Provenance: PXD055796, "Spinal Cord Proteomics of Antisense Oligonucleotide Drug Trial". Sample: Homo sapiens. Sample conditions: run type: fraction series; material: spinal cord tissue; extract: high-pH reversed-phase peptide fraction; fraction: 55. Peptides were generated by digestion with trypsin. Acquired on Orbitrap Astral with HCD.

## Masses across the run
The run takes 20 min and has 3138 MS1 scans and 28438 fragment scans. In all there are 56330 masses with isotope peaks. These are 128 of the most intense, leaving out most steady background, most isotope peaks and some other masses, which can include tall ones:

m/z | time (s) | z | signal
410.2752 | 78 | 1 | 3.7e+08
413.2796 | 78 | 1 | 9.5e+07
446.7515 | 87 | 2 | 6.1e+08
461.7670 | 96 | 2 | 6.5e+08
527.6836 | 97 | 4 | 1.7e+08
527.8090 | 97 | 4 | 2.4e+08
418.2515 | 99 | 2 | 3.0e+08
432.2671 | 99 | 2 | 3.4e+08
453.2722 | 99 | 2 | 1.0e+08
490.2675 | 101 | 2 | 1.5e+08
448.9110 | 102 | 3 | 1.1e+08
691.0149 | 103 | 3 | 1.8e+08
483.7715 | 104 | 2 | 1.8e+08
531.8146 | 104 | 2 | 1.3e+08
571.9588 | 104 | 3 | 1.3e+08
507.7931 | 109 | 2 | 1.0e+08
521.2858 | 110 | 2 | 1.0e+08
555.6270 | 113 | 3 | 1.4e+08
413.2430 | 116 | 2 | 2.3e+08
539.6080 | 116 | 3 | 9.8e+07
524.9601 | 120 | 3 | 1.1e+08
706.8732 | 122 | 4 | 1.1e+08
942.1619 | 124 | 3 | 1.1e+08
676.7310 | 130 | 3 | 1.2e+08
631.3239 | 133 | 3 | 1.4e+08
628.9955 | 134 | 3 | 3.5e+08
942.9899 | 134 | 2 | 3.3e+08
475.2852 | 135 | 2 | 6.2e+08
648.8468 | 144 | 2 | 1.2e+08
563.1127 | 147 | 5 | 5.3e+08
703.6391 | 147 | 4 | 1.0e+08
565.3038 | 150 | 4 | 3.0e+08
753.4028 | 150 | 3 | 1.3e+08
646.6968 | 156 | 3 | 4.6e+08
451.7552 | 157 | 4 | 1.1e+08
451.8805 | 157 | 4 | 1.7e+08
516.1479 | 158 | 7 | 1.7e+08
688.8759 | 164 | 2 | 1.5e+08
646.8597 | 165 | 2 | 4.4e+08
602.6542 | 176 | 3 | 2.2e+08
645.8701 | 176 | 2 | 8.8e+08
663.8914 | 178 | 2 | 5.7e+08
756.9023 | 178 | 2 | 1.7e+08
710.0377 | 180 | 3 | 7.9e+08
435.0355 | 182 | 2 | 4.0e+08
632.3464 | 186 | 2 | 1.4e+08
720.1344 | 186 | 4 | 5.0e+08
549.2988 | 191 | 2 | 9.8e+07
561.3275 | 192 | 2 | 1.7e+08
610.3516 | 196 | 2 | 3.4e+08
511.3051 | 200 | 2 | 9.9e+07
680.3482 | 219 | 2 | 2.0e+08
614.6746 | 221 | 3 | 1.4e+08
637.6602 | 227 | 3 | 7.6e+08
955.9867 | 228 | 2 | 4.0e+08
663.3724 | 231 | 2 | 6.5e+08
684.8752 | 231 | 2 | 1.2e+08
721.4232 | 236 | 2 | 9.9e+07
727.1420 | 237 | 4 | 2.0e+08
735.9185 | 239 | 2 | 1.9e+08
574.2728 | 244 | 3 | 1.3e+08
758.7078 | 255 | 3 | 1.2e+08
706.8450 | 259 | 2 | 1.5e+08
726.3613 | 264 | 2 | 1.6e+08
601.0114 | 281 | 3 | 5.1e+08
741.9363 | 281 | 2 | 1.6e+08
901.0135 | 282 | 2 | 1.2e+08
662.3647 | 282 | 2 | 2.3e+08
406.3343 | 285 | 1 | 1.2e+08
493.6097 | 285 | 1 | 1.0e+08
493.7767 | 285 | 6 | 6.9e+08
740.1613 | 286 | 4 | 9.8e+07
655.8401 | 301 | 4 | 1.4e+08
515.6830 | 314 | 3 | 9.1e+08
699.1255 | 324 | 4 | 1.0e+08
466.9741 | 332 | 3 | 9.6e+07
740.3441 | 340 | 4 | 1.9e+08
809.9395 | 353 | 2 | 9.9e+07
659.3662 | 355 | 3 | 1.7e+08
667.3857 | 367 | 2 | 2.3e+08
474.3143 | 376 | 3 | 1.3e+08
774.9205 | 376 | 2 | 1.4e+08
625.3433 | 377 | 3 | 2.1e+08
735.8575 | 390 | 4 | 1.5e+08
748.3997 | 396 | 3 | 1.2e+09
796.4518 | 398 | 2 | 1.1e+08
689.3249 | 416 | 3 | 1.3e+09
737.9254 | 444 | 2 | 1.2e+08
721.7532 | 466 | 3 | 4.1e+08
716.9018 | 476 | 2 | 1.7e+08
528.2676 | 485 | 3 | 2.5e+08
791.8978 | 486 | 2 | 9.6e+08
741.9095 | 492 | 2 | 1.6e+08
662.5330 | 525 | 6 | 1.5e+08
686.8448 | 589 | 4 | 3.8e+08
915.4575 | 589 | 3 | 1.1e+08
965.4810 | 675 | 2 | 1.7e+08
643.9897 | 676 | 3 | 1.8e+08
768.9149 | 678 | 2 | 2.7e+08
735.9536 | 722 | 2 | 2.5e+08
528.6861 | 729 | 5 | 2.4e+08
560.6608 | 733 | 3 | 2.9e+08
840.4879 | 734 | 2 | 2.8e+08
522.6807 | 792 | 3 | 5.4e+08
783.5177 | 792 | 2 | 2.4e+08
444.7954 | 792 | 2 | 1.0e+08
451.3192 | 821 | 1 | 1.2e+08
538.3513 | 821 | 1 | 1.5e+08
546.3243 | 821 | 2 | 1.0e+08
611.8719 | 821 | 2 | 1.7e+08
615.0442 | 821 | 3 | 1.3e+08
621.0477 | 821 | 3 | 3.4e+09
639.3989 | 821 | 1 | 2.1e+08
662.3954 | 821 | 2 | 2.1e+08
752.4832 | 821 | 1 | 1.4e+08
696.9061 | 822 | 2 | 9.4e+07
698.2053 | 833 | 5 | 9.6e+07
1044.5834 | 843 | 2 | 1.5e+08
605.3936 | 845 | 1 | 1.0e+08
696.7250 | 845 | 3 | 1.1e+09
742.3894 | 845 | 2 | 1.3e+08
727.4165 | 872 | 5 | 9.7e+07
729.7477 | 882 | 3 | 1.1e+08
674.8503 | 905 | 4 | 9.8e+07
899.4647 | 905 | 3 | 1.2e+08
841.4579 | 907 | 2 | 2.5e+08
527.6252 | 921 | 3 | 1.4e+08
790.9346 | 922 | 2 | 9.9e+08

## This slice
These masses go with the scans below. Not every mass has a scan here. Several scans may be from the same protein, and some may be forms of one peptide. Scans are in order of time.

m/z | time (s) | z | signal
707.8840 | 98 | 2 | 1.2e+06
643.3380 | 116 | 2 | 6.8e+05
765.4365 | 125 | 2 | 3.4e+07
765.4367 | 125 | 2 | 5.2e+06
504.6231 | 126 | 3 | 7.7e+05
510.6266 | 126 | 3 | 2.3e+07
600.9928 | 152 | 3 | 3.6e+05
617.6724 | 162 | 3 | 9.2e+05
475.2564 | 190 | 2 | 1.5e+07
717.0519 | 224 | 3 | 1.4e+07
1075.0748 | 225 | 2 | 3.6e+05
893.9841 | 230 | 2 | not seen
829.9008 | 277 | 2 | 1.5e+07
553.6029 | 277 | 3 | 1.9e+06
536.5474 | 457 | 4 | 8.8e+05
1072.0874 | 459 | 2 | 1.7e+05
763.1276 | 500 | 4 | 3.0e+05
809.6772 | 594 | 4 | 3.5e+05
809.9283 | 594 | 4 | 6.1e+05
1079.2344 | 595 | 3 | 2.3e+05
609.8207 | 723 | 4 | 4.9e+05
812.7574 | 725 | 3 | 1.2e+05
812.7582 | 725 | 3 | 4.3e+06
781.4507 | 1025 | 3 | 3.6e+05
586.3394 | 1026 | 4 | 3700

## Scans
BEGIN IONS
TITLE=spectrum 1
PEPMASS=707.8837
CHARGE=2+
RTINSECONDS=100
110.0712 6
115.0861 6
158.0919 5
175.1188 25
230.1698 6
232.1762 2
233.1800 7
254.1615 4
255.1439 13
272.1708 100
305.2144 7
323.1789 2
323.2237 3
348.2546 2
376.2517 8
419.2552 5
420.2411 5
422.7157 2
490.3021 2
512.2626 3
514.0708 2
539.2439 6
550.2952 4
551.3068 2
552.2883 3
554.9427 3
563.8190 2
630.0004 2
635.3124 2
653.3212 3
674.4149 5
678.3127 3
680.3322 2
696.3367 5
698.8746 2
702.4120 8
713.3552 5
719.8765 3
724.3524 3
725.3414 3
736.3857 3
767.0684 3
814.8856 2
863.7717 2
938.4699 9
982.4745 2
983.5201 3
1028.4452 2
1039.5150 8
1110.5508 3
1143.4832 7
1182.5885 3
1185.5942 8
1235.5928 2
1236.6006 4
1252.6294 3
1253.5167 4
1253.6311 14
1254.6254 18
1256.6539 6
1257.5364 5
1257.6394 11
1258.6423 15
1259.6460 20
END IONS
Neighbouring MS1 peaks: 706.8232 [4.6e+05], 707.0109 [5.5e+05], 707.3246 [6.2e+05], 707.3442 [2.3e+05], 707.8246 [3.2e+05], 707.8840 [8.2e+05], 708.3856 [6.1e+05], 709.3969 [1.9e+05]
Best candidate: [+304.2071]-ATGPAPGPTGER - 90%
Source protein: Microtubule-associated protein 6 (MAP6, Q96JE9)
Peak labels:
- y1-17, 158.0919
- y1, 175.1188
- whole tag, 305.2144
- a1, 348.2546
- b1, 376.2517
- a5, 674.4149
- y7-17, 696.3367
- precursor-18^2, 698.8746
- b5, 702.4120
- y7, 713.3552
- y10, 938.4699
- y11, 1039.5150

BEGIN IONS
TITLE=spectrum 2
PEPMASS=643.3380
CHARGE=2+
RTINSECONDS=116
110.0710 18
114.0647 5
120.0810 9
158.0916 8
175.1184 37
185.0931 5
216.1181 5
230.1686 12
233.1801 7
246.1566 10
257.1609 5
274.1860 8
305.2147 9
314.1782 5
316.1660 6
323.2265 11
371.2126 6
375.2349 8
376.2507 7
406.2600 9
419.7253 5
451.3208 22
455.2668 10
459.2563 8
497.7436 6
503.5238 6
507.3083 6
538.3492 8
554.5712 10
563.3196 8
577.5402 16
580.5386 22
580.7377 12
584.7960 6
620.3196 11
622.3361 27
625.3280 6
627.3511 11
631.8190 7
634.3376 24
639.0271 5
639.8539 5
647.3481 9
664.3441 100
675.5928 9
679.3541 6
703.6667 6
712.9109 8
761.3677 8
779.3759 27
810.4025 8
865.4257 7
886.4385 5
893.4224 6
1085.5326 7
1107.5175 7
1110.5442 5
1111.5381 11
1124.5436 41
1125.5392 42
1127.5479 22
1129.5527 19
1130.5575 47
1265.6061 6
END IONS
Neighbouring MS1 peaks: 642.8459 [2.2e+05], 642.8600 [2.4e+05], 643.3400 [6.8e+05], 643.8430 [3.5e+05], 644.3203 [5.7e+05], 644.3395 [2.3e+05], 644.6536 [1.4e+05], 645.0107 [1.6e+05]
Best candidate: [+304.2071]-TTN[+0.9840]GMTTVR - 99%
Source protein: Solute carrier family 15 member 2 (SLC15A2, Q16348)
Peak labels:
- y1-17, 158.0916
- y1, 175.1184
- y2-17, 257.1609
- y2, 274.1860
- whole tag, 305.2147
- y3, 375.2349
- b1, 406.2600
- y4-17, 459.2563
- b2, 507.3083
- b3, 622.3361
- precursor-18^2, 634.3376
- y6, 664.3441
- b4, 679.3541
- y7-18, 761.3677
- y7, 779.3759
- b5, 810.4025
- b6-18, 893.4224

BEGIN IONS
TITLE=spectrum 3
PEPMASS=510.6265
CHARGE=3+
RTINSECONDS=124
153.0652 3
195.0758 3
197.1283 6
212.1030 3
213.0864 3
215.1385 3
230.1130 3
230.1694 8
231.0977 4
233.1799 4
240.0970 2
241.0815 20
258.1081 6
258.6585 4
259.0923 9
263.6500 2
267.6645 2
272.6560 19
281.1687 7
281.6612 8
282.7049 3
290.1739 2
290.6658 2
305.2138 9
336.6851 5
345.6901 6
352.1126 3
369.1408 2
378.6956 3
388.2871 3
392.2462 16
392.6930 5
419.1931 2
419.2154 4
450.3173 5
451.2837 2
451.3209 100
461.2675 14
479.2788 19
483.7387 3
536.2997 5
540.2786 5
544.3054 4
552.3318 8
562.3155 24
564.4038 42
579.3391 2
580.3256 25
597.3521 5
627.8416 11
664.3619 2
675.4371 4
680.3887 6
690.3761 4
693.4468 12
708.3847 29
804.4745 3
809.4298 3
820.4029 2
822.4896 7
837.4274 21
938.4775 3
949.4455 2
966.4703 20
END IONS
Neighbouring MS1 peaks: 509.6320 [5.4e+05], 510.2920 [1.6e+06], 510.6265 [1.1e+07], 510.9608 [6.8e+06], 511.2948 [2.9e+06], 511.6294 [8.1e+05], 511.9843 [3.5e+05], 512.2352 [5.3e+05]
Best candidate: [+304.2071]-SSTQEEIK[+304.2071] - 99%
Source protein: Cofilin-2 (CFL2, Q9Y281)
Peak labels:
- TQ-18 internal, 212.1030
- TQ internal, 230.1130
- EE-28 internal, 231.0977
- QE-18 internal, 240.0970
- EE-18 internal, 241.0815
- QE internal, 258.1081
- EE internal, 259.0923
- y2^2, 282.7049
- whole tag, 305.2138
- b1, 392.2462
- a2, 451.2837
- y1, 451.3209
- b2-18, 461.2675
- b2, 479.2788
- a3, 552.3318
- b3-18, 562.3155
- y2, 564.4038
- b3, 580.3256
- y3-18, 675.4371
- a4, 680.3887
- b4-18, 690.3761
- y3, 693.4468
- b4, 708.3847
- y4-18, 804.4745
- a5, 809.4298
- b5-17, 820.4029
- y4, 822.4896
- b5, 837.4274
- a6, 938.4775
- b6-17, 949.4455
- b6, 966.4703

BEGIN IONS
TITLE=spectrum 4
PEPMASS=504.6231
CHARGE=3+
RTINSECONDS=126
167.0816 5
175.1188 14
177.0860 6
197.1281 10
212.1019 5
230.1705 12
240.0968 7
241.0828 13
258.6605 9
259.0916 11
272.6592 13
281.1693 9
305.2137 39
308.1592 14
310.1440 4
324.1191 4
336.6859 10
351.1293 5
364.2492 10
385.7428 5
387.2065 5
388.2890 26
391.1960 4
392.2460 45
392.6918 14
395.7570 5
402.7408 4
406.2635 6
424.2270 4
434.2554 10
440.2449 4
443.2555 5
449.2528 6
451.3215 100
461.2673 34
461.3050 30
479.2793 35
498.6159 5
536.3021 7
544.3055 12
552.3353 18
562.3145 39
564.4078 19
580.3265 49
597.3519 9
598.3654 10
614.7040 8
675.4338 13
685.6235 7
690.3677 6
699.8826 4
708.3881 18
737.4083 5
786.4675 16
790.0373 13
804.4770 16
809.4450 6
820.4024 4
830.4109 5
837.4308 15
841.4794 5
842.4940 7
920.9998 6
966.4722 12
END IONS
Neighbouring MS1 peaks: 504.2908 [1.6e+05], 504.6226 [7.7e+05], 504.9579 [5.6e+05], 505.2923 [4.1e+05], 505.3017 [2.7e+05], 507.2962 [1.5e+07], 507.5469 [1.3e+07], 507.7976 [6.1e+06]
Relative to scan 3, the neutral mass is about 18.01 Da lighter. Recurring here: that scan's b1, b2, b3, b4, b5, y1 and y2. Shifted by that mass: scan 3's y3 to 675.4338, y4 to 804.4770.
Best candidate: [+304.2071]-SSTQEE[-18.0106]IK[+304.2071] - 90%
Source protein: Cofilin-2 (CFL2, Q9Y281)
Peak labels:
- EE[-18.0106] internal, 241.0828
- whole tag, 305.2137
- a1, 364.2492
- b1, 392.2460
- y4^2, 402.7408
- y1, 451.3215
- b2-18, 461.2673
- b2, 479.2793
- precursor-18^3, 498.6159
- a3, 552.3353
- b3-18, 562.3145
- y2, 564.4078
- b3, 580.3265
- y3, 675.4338
- b4-18, 690.3677
- b4, 708.3881
- y4-18, 786.4675
- y4, 804.4770
- b5-17, 820.4024
- b5, 837.4308

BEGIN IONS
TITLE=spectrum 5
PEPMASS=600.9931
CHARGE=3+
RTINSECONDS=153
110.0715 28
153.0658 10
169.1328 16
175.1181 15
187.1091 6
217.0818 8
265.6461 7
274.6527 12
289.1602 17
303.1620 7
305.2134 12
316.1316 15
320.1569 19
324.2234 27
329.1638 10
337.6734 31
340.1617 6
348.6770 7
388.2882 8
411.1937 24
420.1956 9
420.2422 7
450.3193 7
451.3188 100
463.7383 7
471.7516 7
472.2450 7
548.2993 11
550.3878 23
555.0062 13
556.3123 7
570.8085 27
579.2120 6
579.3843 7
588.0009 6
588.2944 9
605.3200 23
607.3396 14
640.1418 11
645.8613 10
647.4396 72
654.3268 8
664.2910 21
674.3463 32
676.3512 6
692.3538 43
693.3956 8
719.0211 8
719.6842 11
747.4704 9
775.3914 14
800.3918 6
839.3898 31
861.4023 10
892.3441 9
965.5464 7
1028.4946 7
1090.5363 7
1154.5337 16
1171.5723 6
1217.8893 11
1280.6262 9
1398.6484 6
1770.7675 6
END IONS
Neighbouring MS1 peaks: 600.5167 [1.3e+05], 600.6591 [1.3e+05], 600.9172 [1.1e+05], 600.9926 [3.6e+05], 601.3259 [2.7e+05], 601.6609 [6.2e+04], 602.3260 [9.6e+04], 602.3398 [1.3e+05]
Best candidate: [+304.2071]-N[+0.9840]QGSM[+15.9949]VSEPVK[+304.2071] - 98%
Source protein: Microtubule-associated protein 6 (MAP6, Q96JE9)
Peak labels:
- VS internal, 187.1091
- SE internal, 217.0818
- whole tag, 305.2134
- y3^2, 324.2234
- b1, 420.2422
- y1, 451.3188
- b2, 548.2993
- y2, 550.3878
- b3-17, 588.2944
- b3, 605.3200
- y3, 647.4396
- b4-18, 674.3463
- b4, 692.3538
- b5-64, 775.3914
- b5, 839.3898
- b8-64, 1090.5363
- b8, 1154.5337

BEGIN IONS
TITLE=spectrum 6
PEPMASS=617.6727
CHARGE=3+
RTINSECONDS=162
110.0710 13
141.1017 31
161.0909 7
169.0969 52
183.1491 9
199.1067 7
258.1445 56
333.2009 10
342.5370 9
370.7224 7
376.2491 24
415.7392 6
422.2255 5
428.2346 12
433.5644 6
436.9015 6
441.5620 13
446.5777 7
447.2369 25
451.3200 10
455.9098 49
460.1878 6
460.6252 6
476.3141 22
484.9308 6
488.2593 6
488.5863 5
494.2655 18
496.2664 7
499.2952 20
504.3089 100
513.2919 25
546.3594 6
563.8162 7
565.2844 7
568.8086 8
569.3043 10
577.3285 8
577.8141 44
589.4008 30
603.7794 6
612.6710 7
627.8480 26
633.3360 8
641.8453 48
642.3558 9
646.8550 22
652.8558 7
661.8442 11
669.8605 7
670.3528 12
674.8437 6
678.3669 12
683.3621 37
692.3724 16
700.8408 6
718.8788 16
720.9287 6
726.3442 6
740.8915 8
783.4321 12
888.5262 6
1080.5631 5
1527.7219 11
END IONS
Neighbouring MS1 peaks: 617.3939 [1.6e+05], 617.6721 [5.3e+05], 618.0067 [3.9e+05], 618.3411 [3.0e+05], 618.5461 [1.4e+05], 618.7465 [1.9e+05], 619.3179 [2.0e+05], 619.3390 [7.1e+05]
Best candidate: [+304.2071]-RAEGLGHEQTPLPAA - 98%
Source protein: Microtubule-associated protein 6 (MAP6, Q96JE9)
Peak labels:
- imm. H, 110.0710
- y2, 161.0909
- y3, 258.1445
- b7^2, 513.2919
- b8-18^2, 568.8086
- b8-17^2, 569.3043
- b8^2, 577.8141
- b9-17^2, 633.3360
- b9^2, 641.8453
- b10-18^2, 683.3621
- b10^2, 692.3724
- b11^2, 740.8915
- b6, 888.5262

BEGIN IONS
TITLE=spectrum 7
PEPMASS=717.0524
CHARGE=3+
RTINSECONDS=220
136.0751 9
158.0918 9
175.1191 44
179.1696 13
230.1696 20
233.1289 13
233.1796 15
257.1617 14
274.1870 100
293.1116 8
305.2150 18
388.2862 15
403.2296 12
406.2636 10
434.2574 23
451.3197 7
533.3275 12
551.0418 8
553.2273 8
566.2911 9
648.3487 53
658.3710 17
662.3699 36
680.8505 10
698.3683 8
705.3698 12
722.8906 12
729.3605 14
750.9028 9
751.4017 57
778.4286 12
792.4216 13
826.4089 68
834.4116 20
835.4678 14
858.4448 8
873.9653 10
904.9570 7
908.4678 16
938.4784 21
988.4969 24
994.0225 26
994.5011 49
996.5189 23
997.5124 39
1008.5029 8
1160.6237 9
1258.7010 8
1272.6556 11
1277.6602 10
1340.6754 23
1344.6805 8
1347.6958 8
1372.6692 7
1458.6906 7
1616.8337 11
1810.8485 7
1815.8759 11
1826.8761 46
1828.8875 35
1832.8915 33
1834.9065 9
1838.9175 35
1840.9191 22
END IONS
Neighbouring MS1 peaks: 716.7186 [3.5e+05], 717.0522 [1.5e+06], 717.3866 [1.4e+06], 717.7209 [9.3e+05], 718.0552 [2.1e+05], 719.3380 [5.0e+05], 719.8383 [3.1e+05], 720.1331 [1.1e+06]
Best candidate: [+304.2071]-EVDGEGK[+304.2071]PYYEVR - 99%
Source protein: Dipeptidyl peptidase 3 (DPP3, Q9NY33)
Peak labels:
- imm. Y, 136.0751
- y1-17, 158.0918
- y1, 175.1191
- y2-17, 257.1617
- y2, 274.1870
- YE internal, 293.1116
- whole tag, 305.2150
- y3, 403.2296
- a1, 406.2636
- b1, 434.2574
- b2, 533.3275
- PYYE internal, 553.2273
- y4, 566.2911
- b3, 648.3487
- y8^2, 658.3710
- b7^2, 662.3699
- b4, 705.3698
- y9^2, 722.8906
- y5, 729.3605
- y10^2, 751.4017
- b9^2, 792.4216
- y6, 826.4089
- b5, 834.4116
- y12^2, 858.4448
- b10^2, 873.9653
- b11^2, 938.4784
- y7, 1258.7010
- y11, 1616.8337

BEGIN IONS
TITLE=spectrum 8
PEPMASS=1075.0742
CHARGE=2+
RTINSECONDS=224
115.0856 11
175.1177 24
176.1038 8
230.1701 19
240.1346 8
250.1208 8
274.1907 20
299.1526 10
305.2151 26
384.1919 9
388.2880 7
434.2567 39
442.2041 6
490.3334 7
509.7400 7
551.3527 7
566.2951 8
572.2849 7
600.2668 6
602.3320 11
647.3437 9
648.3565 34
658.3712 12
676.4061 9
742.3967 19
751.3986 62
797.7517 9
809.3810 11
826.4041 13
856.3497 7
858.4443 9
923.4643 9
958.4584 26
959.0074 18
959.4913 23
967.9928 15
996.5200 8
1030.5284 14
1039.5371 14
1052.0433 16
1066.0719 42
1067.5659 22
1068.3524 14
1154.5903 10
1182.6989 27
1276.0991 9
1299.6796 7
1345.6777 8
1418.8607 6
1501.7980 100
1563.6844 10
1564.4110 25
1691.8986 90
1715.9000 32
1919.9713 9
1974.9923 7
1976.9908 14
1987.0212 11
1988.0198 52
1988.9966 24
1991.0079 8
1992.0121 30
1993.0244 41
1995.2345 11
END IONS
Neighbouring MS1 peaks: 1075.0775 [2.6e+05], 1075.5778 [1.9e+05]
The same neutral mass as scan 7, at another charge and at about the same time. The peaks in common include scan 7's b3, y1, y2, y4, y6, y8^2, y10^2 and y12^2.
Best candidate: [+304.2071]-EVDGEGK[+304.2071]PYYEVR - 99%
Source protein: Dipeptidyl peptidase 3 (DPP3, Q9NY33)
Peak labels:
- y1, 175.1177
- y2, 274.1907
- whole tag, 305.2151
- b1, 434.2567
- y4, 566.2951
- b3, 648.3565
- y8^2, 658.3712
- y10-18^2, 742.3967
- y10^2, 751.3986
- y6-17, 809.3810
- y6, 826.4041
- y12^2, 858.4443
- precursor-18^2, 1066.0719
- y10, 1501.7980
- y12, 1715.9000
- b12, 1974.9923

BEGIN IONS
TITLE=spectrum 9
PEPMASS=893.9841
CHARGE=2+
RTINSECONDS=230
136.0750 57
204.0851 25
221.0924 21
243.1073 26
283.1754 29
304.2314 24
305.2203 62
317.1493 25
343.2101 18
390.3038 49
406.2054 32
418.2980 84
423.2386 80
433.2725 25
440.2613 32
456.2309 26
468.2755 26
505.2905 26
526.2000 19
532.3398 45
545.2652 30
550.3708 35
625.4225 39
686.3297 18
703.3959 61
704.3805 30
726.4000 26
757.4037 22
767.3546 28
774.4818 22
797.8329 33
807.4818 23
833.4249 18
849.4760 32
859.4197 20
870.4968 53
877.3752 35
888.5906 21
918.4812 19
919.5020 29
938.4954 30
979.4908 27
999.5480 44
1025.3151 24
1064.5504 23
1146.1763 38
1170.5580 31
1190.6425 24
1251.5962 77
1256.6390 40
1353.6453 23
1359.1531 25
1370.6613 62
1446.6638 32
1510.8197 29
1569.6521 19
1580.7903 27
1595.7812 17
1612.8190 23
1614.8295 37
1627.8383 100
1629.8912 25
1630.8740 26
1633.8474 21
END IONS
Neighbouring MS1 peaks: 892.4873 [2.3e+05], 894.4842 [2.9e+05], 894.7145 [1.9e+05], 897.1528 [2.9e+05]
Best candidate: [+304.2071]-INQEELASGTPPAR - 90%
Source protein: FYN-binding protein 1 (FYB1, O15117)
Peak labels:
- y3, 343.2101
- a1, 390.3038
- b1, 418.2980
- y4-17, 423.2386
- y4, 440.2613
- b2, 532.3398
- b5, 918.4812

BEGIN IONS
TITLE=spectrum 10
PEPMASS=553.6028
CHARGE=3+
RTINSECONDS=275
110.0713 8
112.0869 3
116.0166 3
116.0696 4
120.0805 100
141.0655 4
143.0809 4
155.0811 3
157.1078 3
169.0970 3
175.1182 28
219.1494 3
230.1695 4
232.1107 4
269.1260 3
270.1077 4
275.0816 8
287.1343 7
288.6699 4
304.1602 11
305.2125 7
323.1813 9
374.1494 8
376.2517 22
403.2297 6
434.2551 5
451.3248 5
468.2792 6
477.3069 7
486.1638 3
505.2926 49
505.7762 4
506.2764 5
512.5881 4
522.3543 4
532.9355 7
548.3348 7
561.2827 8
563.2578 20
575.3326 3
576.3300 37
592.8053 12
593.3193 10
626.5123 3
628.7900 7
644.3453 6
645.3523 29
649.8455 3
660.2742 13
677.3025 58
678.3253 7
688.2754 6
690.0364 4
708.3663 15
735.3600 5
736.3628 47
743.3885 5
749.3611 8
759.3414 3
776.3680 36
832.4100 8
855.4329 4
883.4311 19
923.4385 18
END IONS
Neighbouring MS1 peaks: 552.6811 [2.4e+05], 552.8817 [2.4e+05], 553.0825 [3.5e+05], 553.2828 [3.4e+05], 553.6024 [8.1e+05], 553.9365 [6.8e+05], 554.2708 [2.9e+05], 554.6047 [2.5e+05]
Best candidate: [+304.2071]-AEAC[+57.0215]FVNC[+57.0215]VER - 99%
Source protein: Mitochondrial import inner membrane translocase subunit Tim8 A (TIMM8A, O60220)
Peak labels:
- imm. R-17, 112.0869
- imm. F, 120.0805
- y1-18, 157.1078
- y1, 175.1182
- NC[+57.0215] internal, 275.0816
- y2-17, 287.1343
- y2, 304.1602
- whole tag, 305.2125
- VNC[+57.0215] internal, 374.1494
- b1, 376.2517
- y3, 403.2297
- b2, 505.2926
- a3, 548.3348
- y4, 563.2578
- b3, 576.3300
- y5-17, 660.2742
- y5, 677.3025
- a4, 708.3663
- b4, 736.3628
- y6-17, 759.3414
- y6, 776.3680
- a5, 855.4329
- b5, 883.4311
- y7, 923.4385

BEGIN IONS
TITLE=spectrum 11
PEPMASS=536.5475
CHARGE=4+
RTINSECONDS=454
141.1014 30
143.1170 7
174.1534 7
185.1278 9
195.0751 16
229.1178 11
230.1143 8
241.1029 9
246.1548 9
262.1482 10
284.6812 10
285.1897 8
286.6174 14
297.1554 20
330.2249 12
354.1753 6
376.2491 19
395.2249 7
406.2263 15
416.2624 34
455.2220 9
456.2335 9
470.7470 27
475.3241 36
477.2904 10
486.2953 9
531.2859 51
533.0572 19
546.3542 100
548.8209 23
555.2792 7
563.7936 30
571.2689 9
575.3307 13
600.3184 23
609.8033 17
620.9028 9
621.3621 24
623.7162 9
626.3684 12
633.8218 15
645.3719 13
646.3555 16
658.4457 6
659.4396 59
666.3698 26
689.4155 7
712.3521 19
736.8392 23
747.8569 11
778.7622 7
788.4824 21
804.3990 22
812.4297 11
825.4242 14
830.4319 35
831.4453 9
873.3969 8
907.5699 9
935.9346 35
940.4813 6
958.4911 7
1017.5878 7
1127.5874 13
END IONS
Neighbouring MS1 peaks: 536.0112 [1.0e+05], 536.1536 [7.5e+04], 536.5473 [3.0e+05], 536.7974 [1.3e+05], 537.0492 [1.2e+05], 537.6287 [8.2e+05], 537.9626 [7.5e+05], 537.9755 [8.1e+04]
Best candidate: [+304.2071]-AVAIETQPAQGELDAVAR - 99%
Source protein: Microtubule-associated protein 6 (MAP6, Q96JE9)
Peak labels:
- AI internal, 185.1278
- LD internal, 229.1178
- TQ internal, 230.1143
- y2, 246.1548
- QPA internal, 297.1554
- PAQG internal, 354.1753
- b1, 376.2491
- y4, 416.2624
- y9-18^2, 470.7470
- b2, 475.3241
- y5, 531.2859
- b3, 546.3542
- y11-17^2, 555.2792
- y11^2, 563.7936
- b4, 659.4396
- b5, 788.4824
- y8-18, 812.4297
- y8, 830.4319
- y9-18, 940.4813
- y9, 958.4911
- b7, 1017.5878

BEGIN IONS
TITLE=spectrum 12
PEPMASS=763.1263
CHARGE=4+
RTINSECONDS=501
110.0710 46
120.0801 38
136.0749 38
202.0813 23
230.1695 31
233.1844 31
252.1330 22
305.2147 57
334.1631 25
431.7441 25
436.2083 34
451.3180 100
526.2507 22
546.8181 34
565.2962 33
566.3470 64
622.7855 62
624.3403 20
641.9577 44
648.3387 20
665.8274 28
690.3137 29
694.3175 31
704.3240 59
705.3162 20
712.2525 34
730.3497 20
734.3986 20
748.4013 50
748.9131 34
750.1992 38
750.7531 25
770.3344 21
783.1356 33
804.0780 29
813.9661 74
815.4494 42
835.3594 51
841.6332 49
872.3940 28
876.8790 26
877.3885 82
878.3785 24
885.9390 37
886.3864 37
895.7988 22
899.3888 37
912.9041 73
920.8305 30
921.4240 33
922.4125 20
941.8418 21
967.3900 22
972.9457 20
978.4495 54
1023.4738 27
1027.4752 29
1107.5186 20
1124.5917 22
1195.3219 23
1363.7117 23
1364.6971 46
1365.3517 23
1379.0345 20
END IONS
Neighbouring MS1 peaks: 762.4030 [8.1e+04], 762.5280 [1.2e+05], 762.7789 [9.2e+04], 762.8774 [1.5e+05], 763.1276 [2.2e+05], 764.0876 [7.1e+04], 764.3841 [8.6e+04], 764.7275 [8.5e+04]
Best candidate: [+304.2071]-EMEQNNGHYFDTAIVNSDLDK[+304.2071] at M+1 - 75%; else something unlisted - 25%
Source protein: Protein PALS1 (PALS1, Q8N3R9), if the peptide is right
Peak labels:
- imm. H, 110.0710
- imm. F, 120.0801
- imm. Y, 136.0749
- whole tag, 305.2147
- y1, 451.3180
- b2, 565.2962
- y2, 566.3470
- b8^2, 622.7855
- b9^2, 704.3240
- b11^2, 835.3594
- b12-18^2, 876.8790
- b12-17^2, 877.3885
- b13-17^2, 912.9041
- b13^2, 921.4240
- b15^2, 1027.4752
- b7, 1107.5186

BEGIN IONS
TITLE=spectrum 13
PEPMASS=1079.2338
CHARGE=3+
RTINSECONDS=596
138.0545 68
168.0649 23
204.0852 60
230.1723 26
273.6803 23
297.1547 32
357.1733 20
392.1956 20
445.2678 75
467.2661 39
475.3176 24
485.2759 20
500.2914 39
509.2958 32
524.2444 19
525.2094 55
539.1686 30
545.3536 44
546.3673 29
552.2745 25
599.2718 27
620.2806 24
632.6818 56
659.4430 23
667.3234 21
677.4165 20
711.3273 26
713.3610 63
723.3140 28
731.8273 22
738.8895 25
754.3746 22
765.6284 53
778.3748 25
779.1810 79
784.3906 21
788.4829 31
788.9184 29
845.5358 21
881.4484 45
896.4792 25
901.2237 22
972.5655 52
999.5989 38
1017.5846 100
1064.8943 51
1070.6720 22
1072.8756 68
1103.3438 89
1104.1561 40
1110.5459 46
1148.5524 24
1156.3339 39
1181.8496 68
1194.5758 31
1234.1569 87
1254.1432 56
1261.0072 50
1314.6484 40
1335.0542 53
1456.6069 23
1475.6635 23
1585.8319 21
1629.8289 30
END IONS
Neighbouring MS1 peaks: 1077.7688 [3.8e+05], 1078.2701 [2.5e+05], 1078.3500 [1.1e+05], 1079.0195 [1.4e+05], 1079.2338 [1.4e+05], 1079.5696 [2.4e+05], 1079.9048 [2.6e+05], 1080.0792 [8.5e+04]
Relative to scan 11, the neutral mass is about 1092.52 Da heavier. Recurring here: that scan's b2, b3, b4, b5 and b7.
Best candidate: [+304.2071]-AVAIETQPAQ[+0.9840]GELDAVARATGPAPGPTGER - 85%; else [+304.2071]-AVAIETQPAQGELDAVARATGPAPGPTGER at M+1 - 5%
The 1 Da shift has two readings: isotope or deamidation.
Source protein: Microtubule-associated protein 6 (MAP6, Q96JE9)
Peak labels, assuming the first:
- b2, 475.3176
- b3, 546.3673
- y6-17, 599.2718
- b4, 659.4430
- y7, 713.3610
- y8, 784.3906
- b5, 788.4829
- y9, 881.4484
- b7-18, 999.5989
- b7, 1017.5846
- y12, 1110.5459

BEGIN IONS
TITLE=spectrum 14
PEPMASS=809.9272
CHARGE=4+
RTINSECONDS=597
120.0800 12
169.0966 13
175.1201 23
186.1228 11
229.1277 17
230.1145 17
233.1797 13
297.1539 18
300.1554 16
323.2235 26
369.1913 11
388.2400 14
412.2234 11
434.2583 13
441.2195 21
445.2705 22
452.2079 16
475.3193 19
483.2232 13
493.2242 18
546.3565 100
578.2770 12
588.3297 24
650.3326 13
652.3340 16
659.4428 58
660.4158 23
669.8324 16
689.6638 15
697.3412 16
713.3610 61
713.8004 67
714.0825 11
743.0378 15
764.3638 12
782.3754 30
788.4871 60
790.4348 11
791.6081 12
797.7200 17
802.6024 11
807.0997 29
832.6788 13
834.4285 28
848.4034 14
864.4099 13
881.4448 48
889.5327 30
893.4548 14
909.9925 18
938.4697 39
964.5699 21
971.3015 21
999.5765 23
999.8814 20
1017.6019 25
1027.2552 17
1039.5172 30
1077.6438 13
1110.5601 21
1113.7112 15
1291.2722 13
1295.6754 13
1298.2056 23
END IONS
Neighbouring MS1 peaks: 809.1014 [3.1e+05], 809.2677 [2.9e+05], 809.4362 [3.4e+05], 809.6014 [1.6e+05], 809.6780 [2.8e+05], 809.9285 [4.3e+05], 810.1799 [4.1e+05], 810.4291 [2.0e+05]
Best candidate: [+304.2071]-AVAIETQPAQ[+0.9840]GELDAVARATGPAPGPTGER at M+1 - 85%; else something unlisted - 15%
Source protein: Microtubule-associated protein 6 (MAP6, Q96JE9)
Peak labels:
- y1, 175.1201
- ATG internal, 230.1145
- QPA internal, 297.1539
- GEL internal, 300.1554
- y9^2, 441.2195
- b2, 475.3193
- b3, 546.3565
- b4, 659.4428
- y7, 713.3610
- b5, 788.4871
- y9-17, 864.4099
- y9, 881.4448
- b6, 889.5327
- y10, 938.4697
- b7-18, 999.5765
- b7, 1017.6019
- y11, 1039.5172
- y12, 1110.5601

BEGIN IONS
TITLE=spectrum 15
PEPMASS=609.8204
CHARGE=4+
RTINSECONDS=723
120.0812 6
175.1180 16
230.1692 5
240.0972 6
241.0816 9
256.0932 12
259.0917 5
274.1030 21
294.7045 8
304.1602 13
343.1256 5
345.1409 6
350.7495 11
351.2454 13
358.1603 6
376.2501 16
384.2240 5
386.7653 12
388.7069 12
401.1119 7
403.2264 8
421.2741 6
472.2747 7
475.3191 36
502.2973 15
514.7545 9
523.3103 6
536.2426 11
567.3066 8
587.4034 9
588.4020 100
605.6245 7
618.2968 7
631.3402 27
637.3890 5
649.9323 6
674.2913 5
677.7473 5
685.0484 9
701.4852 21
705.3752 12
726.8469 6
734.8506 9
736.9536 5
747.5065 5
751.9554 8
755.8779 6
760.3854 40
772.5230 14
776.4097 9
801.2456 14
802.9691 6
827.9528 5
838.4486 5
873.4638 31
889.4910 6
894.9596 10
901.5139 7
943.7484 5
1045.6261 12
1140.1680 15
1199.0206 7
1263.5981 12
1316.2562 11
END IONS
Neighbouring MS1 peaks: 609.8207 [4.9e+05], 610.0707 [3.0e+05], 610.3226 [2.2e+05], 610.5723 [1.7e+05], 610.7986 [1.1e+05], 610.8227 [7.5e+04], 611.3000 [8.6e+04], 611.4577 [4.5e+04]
Best candidate: [+304.2071]-AVLLASDAQEC[+57.0215]TLEEVVER - 99%
Source protein: Inverted formin-2 (INF2, Q27J81)
Peak labels:
- y1, 175.1180
- EE-18 internal, 241.0816
- ASD-18 internal, 256.0932
- EE internal, 259.0917
- ASD internal, 274.1030
- y2, 304.1602
- ASDA internal, 345.1409
- EEV internal, 358.1603
- b1, 376.2501
- y3, 403.2264
- b2, 475.3191
- y4, 502.2973
- b3, 588.4020
- y5, 631.3402
- b4, 701.4852
- y6, 760.3854
- b5, 772.5230
- y7, 873.4638
- b8, 1045.6261

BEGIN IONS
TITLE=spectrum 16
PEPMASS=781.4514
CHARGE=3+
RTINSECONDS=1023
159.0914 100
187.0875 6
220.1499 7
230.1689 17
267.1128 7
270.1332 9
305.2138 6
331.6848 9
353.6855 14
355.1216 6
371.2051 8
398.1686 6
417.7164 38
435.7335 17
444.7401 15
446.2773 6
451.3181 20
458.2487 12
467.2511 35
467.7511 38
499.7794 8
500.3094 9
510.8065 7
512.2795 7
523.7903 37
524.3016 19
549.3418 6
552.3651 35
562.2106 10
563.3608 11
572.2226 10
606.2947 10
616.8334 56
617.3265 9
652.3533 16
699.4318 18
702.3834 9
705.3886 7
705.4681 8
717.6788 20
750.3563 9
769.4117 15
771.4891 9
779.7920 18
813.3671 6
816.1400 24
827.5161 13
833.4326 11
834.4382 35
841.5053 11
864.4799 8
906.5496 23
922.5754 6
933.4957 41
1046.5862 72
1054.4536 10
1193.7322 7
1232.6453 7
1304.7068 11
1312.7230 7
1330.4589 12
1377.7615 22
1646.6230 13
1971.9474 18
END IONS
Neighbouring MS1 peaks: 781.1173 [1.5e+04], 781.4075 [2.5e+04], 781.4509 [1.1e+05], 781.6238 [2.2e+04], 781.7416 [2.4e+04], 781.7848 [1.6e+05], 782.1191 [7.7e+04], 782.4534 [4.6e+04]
Best candidate: [+304.2071]-ANTNEVLWAVVAAFTK[+304.2071] - 99%
Source protein: Golgi phosphoprotein 3 (GOLPH3, Q9H4A6)
Peak labels:
- imm. W, 159.0914
- whole tag, 305.2138
- LWA internal, 371.2051
- y1, 451.3181
- y2, 552.3651
- y3, 699.4318
- b4, 705.3886
- b5, 834.4382
- y5, 841.5053
- y6-18, 922.5754
- b6, 933.4957
- b7, 1046.5862
- b8, 1232.6453

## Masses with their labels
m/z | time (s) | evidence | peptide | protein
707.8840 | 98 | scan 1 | [+304.2071]-ATGPAPGPTGER | MAP6
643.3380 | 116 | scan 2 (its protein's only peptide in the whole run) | [+304.2071]-TTN[+0.9840]GMTTVR | SLC15A2 (rests on one peptide)
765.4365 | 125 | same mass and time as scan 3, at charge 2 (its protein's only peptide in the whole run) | [+304.2071]-SSTQEEIK[+304.2071] | CFL2 (rests on one peptide)
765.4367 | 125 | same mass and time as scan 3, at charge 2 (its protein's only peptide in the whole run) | [+304.2071]-SSTQEEIK[+304.2071] | CFL2 (rests on one peptide)
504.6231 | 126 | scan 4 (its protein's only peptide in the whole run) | [+304.2071]-SSTQEE[-18.0106]IK[+304.2071] | CFL2 (rests on one peptide)
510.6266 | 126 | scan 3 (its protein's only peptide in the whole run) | [+304.2071]-SSTQEEIK[+304.2071] | CFL2 (rests on one peptide)
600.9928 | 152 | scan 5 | [+304.2071]-N[+0.9840]QGSM[+15.9949]VSEPVK[+304.2071] | MAP6
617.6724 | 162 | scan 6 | [+304.2071]-RAEGLGHEQTPLPAA | MAP6
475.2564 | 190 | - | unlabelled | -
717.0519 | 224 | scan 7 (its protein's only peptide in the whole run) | [+304.2071]-EVDGEGK[+304.2071]PYYEVR | DPP3 (rests on one peptide)
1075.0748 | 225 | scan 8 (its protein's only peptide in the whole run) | [+304.2071]-EVDGEGK[+304.2071]PYYEVR | DPP3 (rests on one peptide)
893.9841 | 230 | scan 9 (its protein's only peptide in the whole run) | [+304.2071]-INQEELASGTPPAR | FYB1 (rests on one peptide)
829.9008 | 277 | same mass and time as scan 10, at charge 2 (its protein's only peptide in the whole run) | [+304.2071]-AEAC[+57.0215]FVNC[+57.0215]VER | TIMM8A (rests on one peptide)
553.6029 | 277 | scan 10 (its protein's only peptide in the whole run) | [+304.2071]-AEAC[+57.0215]FVNC[+57.0215]VER | TIMM8A (rests on one peptide)
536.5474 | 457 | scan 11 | [+304.2071]-AVAIETQPAQGELDAVAR | MAP6
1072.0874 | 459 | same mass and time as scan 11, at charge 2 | [+304.2071]-AVAIETQPAQGELDAVAR | MAP6
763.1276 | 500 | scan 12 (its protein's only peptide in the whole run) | [+304.2071]-EMEQNNGHYFDTAIVNSDLDK[+304.2071] at M+1 (uncertain) | PALS1, if the peptide is right (rests on one peptide)
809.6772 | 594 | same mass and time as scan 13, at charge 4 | [+304.2071]-AVAIETQPAQ[+0.9840]GELDAVARATGPAPGPTGER | MAP6
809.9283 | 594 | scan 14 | [+304.2071]-AVAIETQPAQ[+0.9840]GELDAVARATGPAPGPTGER at M+1 | MAP6
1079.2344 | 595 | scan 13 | [+304.2071]-AVAIETQPAQ[+0.9840]GELDAVARATGPAPGPTGER | MAP6
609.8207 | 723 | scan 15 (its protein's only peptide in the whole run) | [+304.2071]-AVLLASDAQEC[+57.0215]TLEEVVER | INF2 (rests on one peptide)
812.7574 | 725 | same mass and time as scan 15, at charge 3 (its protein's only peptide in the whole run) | [+304.2071]-AVLLASDAQEC[+57.0215]TLEEVVER | INF2 (rests on one peptide)
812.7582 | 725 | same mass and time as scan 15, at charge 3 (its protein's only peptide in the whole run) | [+304.2071]-AVLLASDAQEC[+57.0215]TLEEVVER | INF2 (rests on one peptide)
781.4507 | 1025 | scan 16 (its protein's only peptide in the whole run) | [+304.2071]-ANTNEVLWAVVAAFTK[+304.2071] | GOLPH3 (rests on one peptide)
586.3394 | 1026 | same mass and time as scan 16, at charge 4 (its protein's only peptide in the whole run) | [+304.2071]-ANTNEVLWAVVAAFTK[+304.2071] | GOLPH3 (rests on one peptide)

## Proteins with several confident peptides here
- Scans 1, 5, 6, 11, 13 and 14: 5 peptides of Microtubule-associated protein 6 (MAP6, Q96JE9). These scans cover residues 64-93, 250-264 and 660-670 of its 813 residues.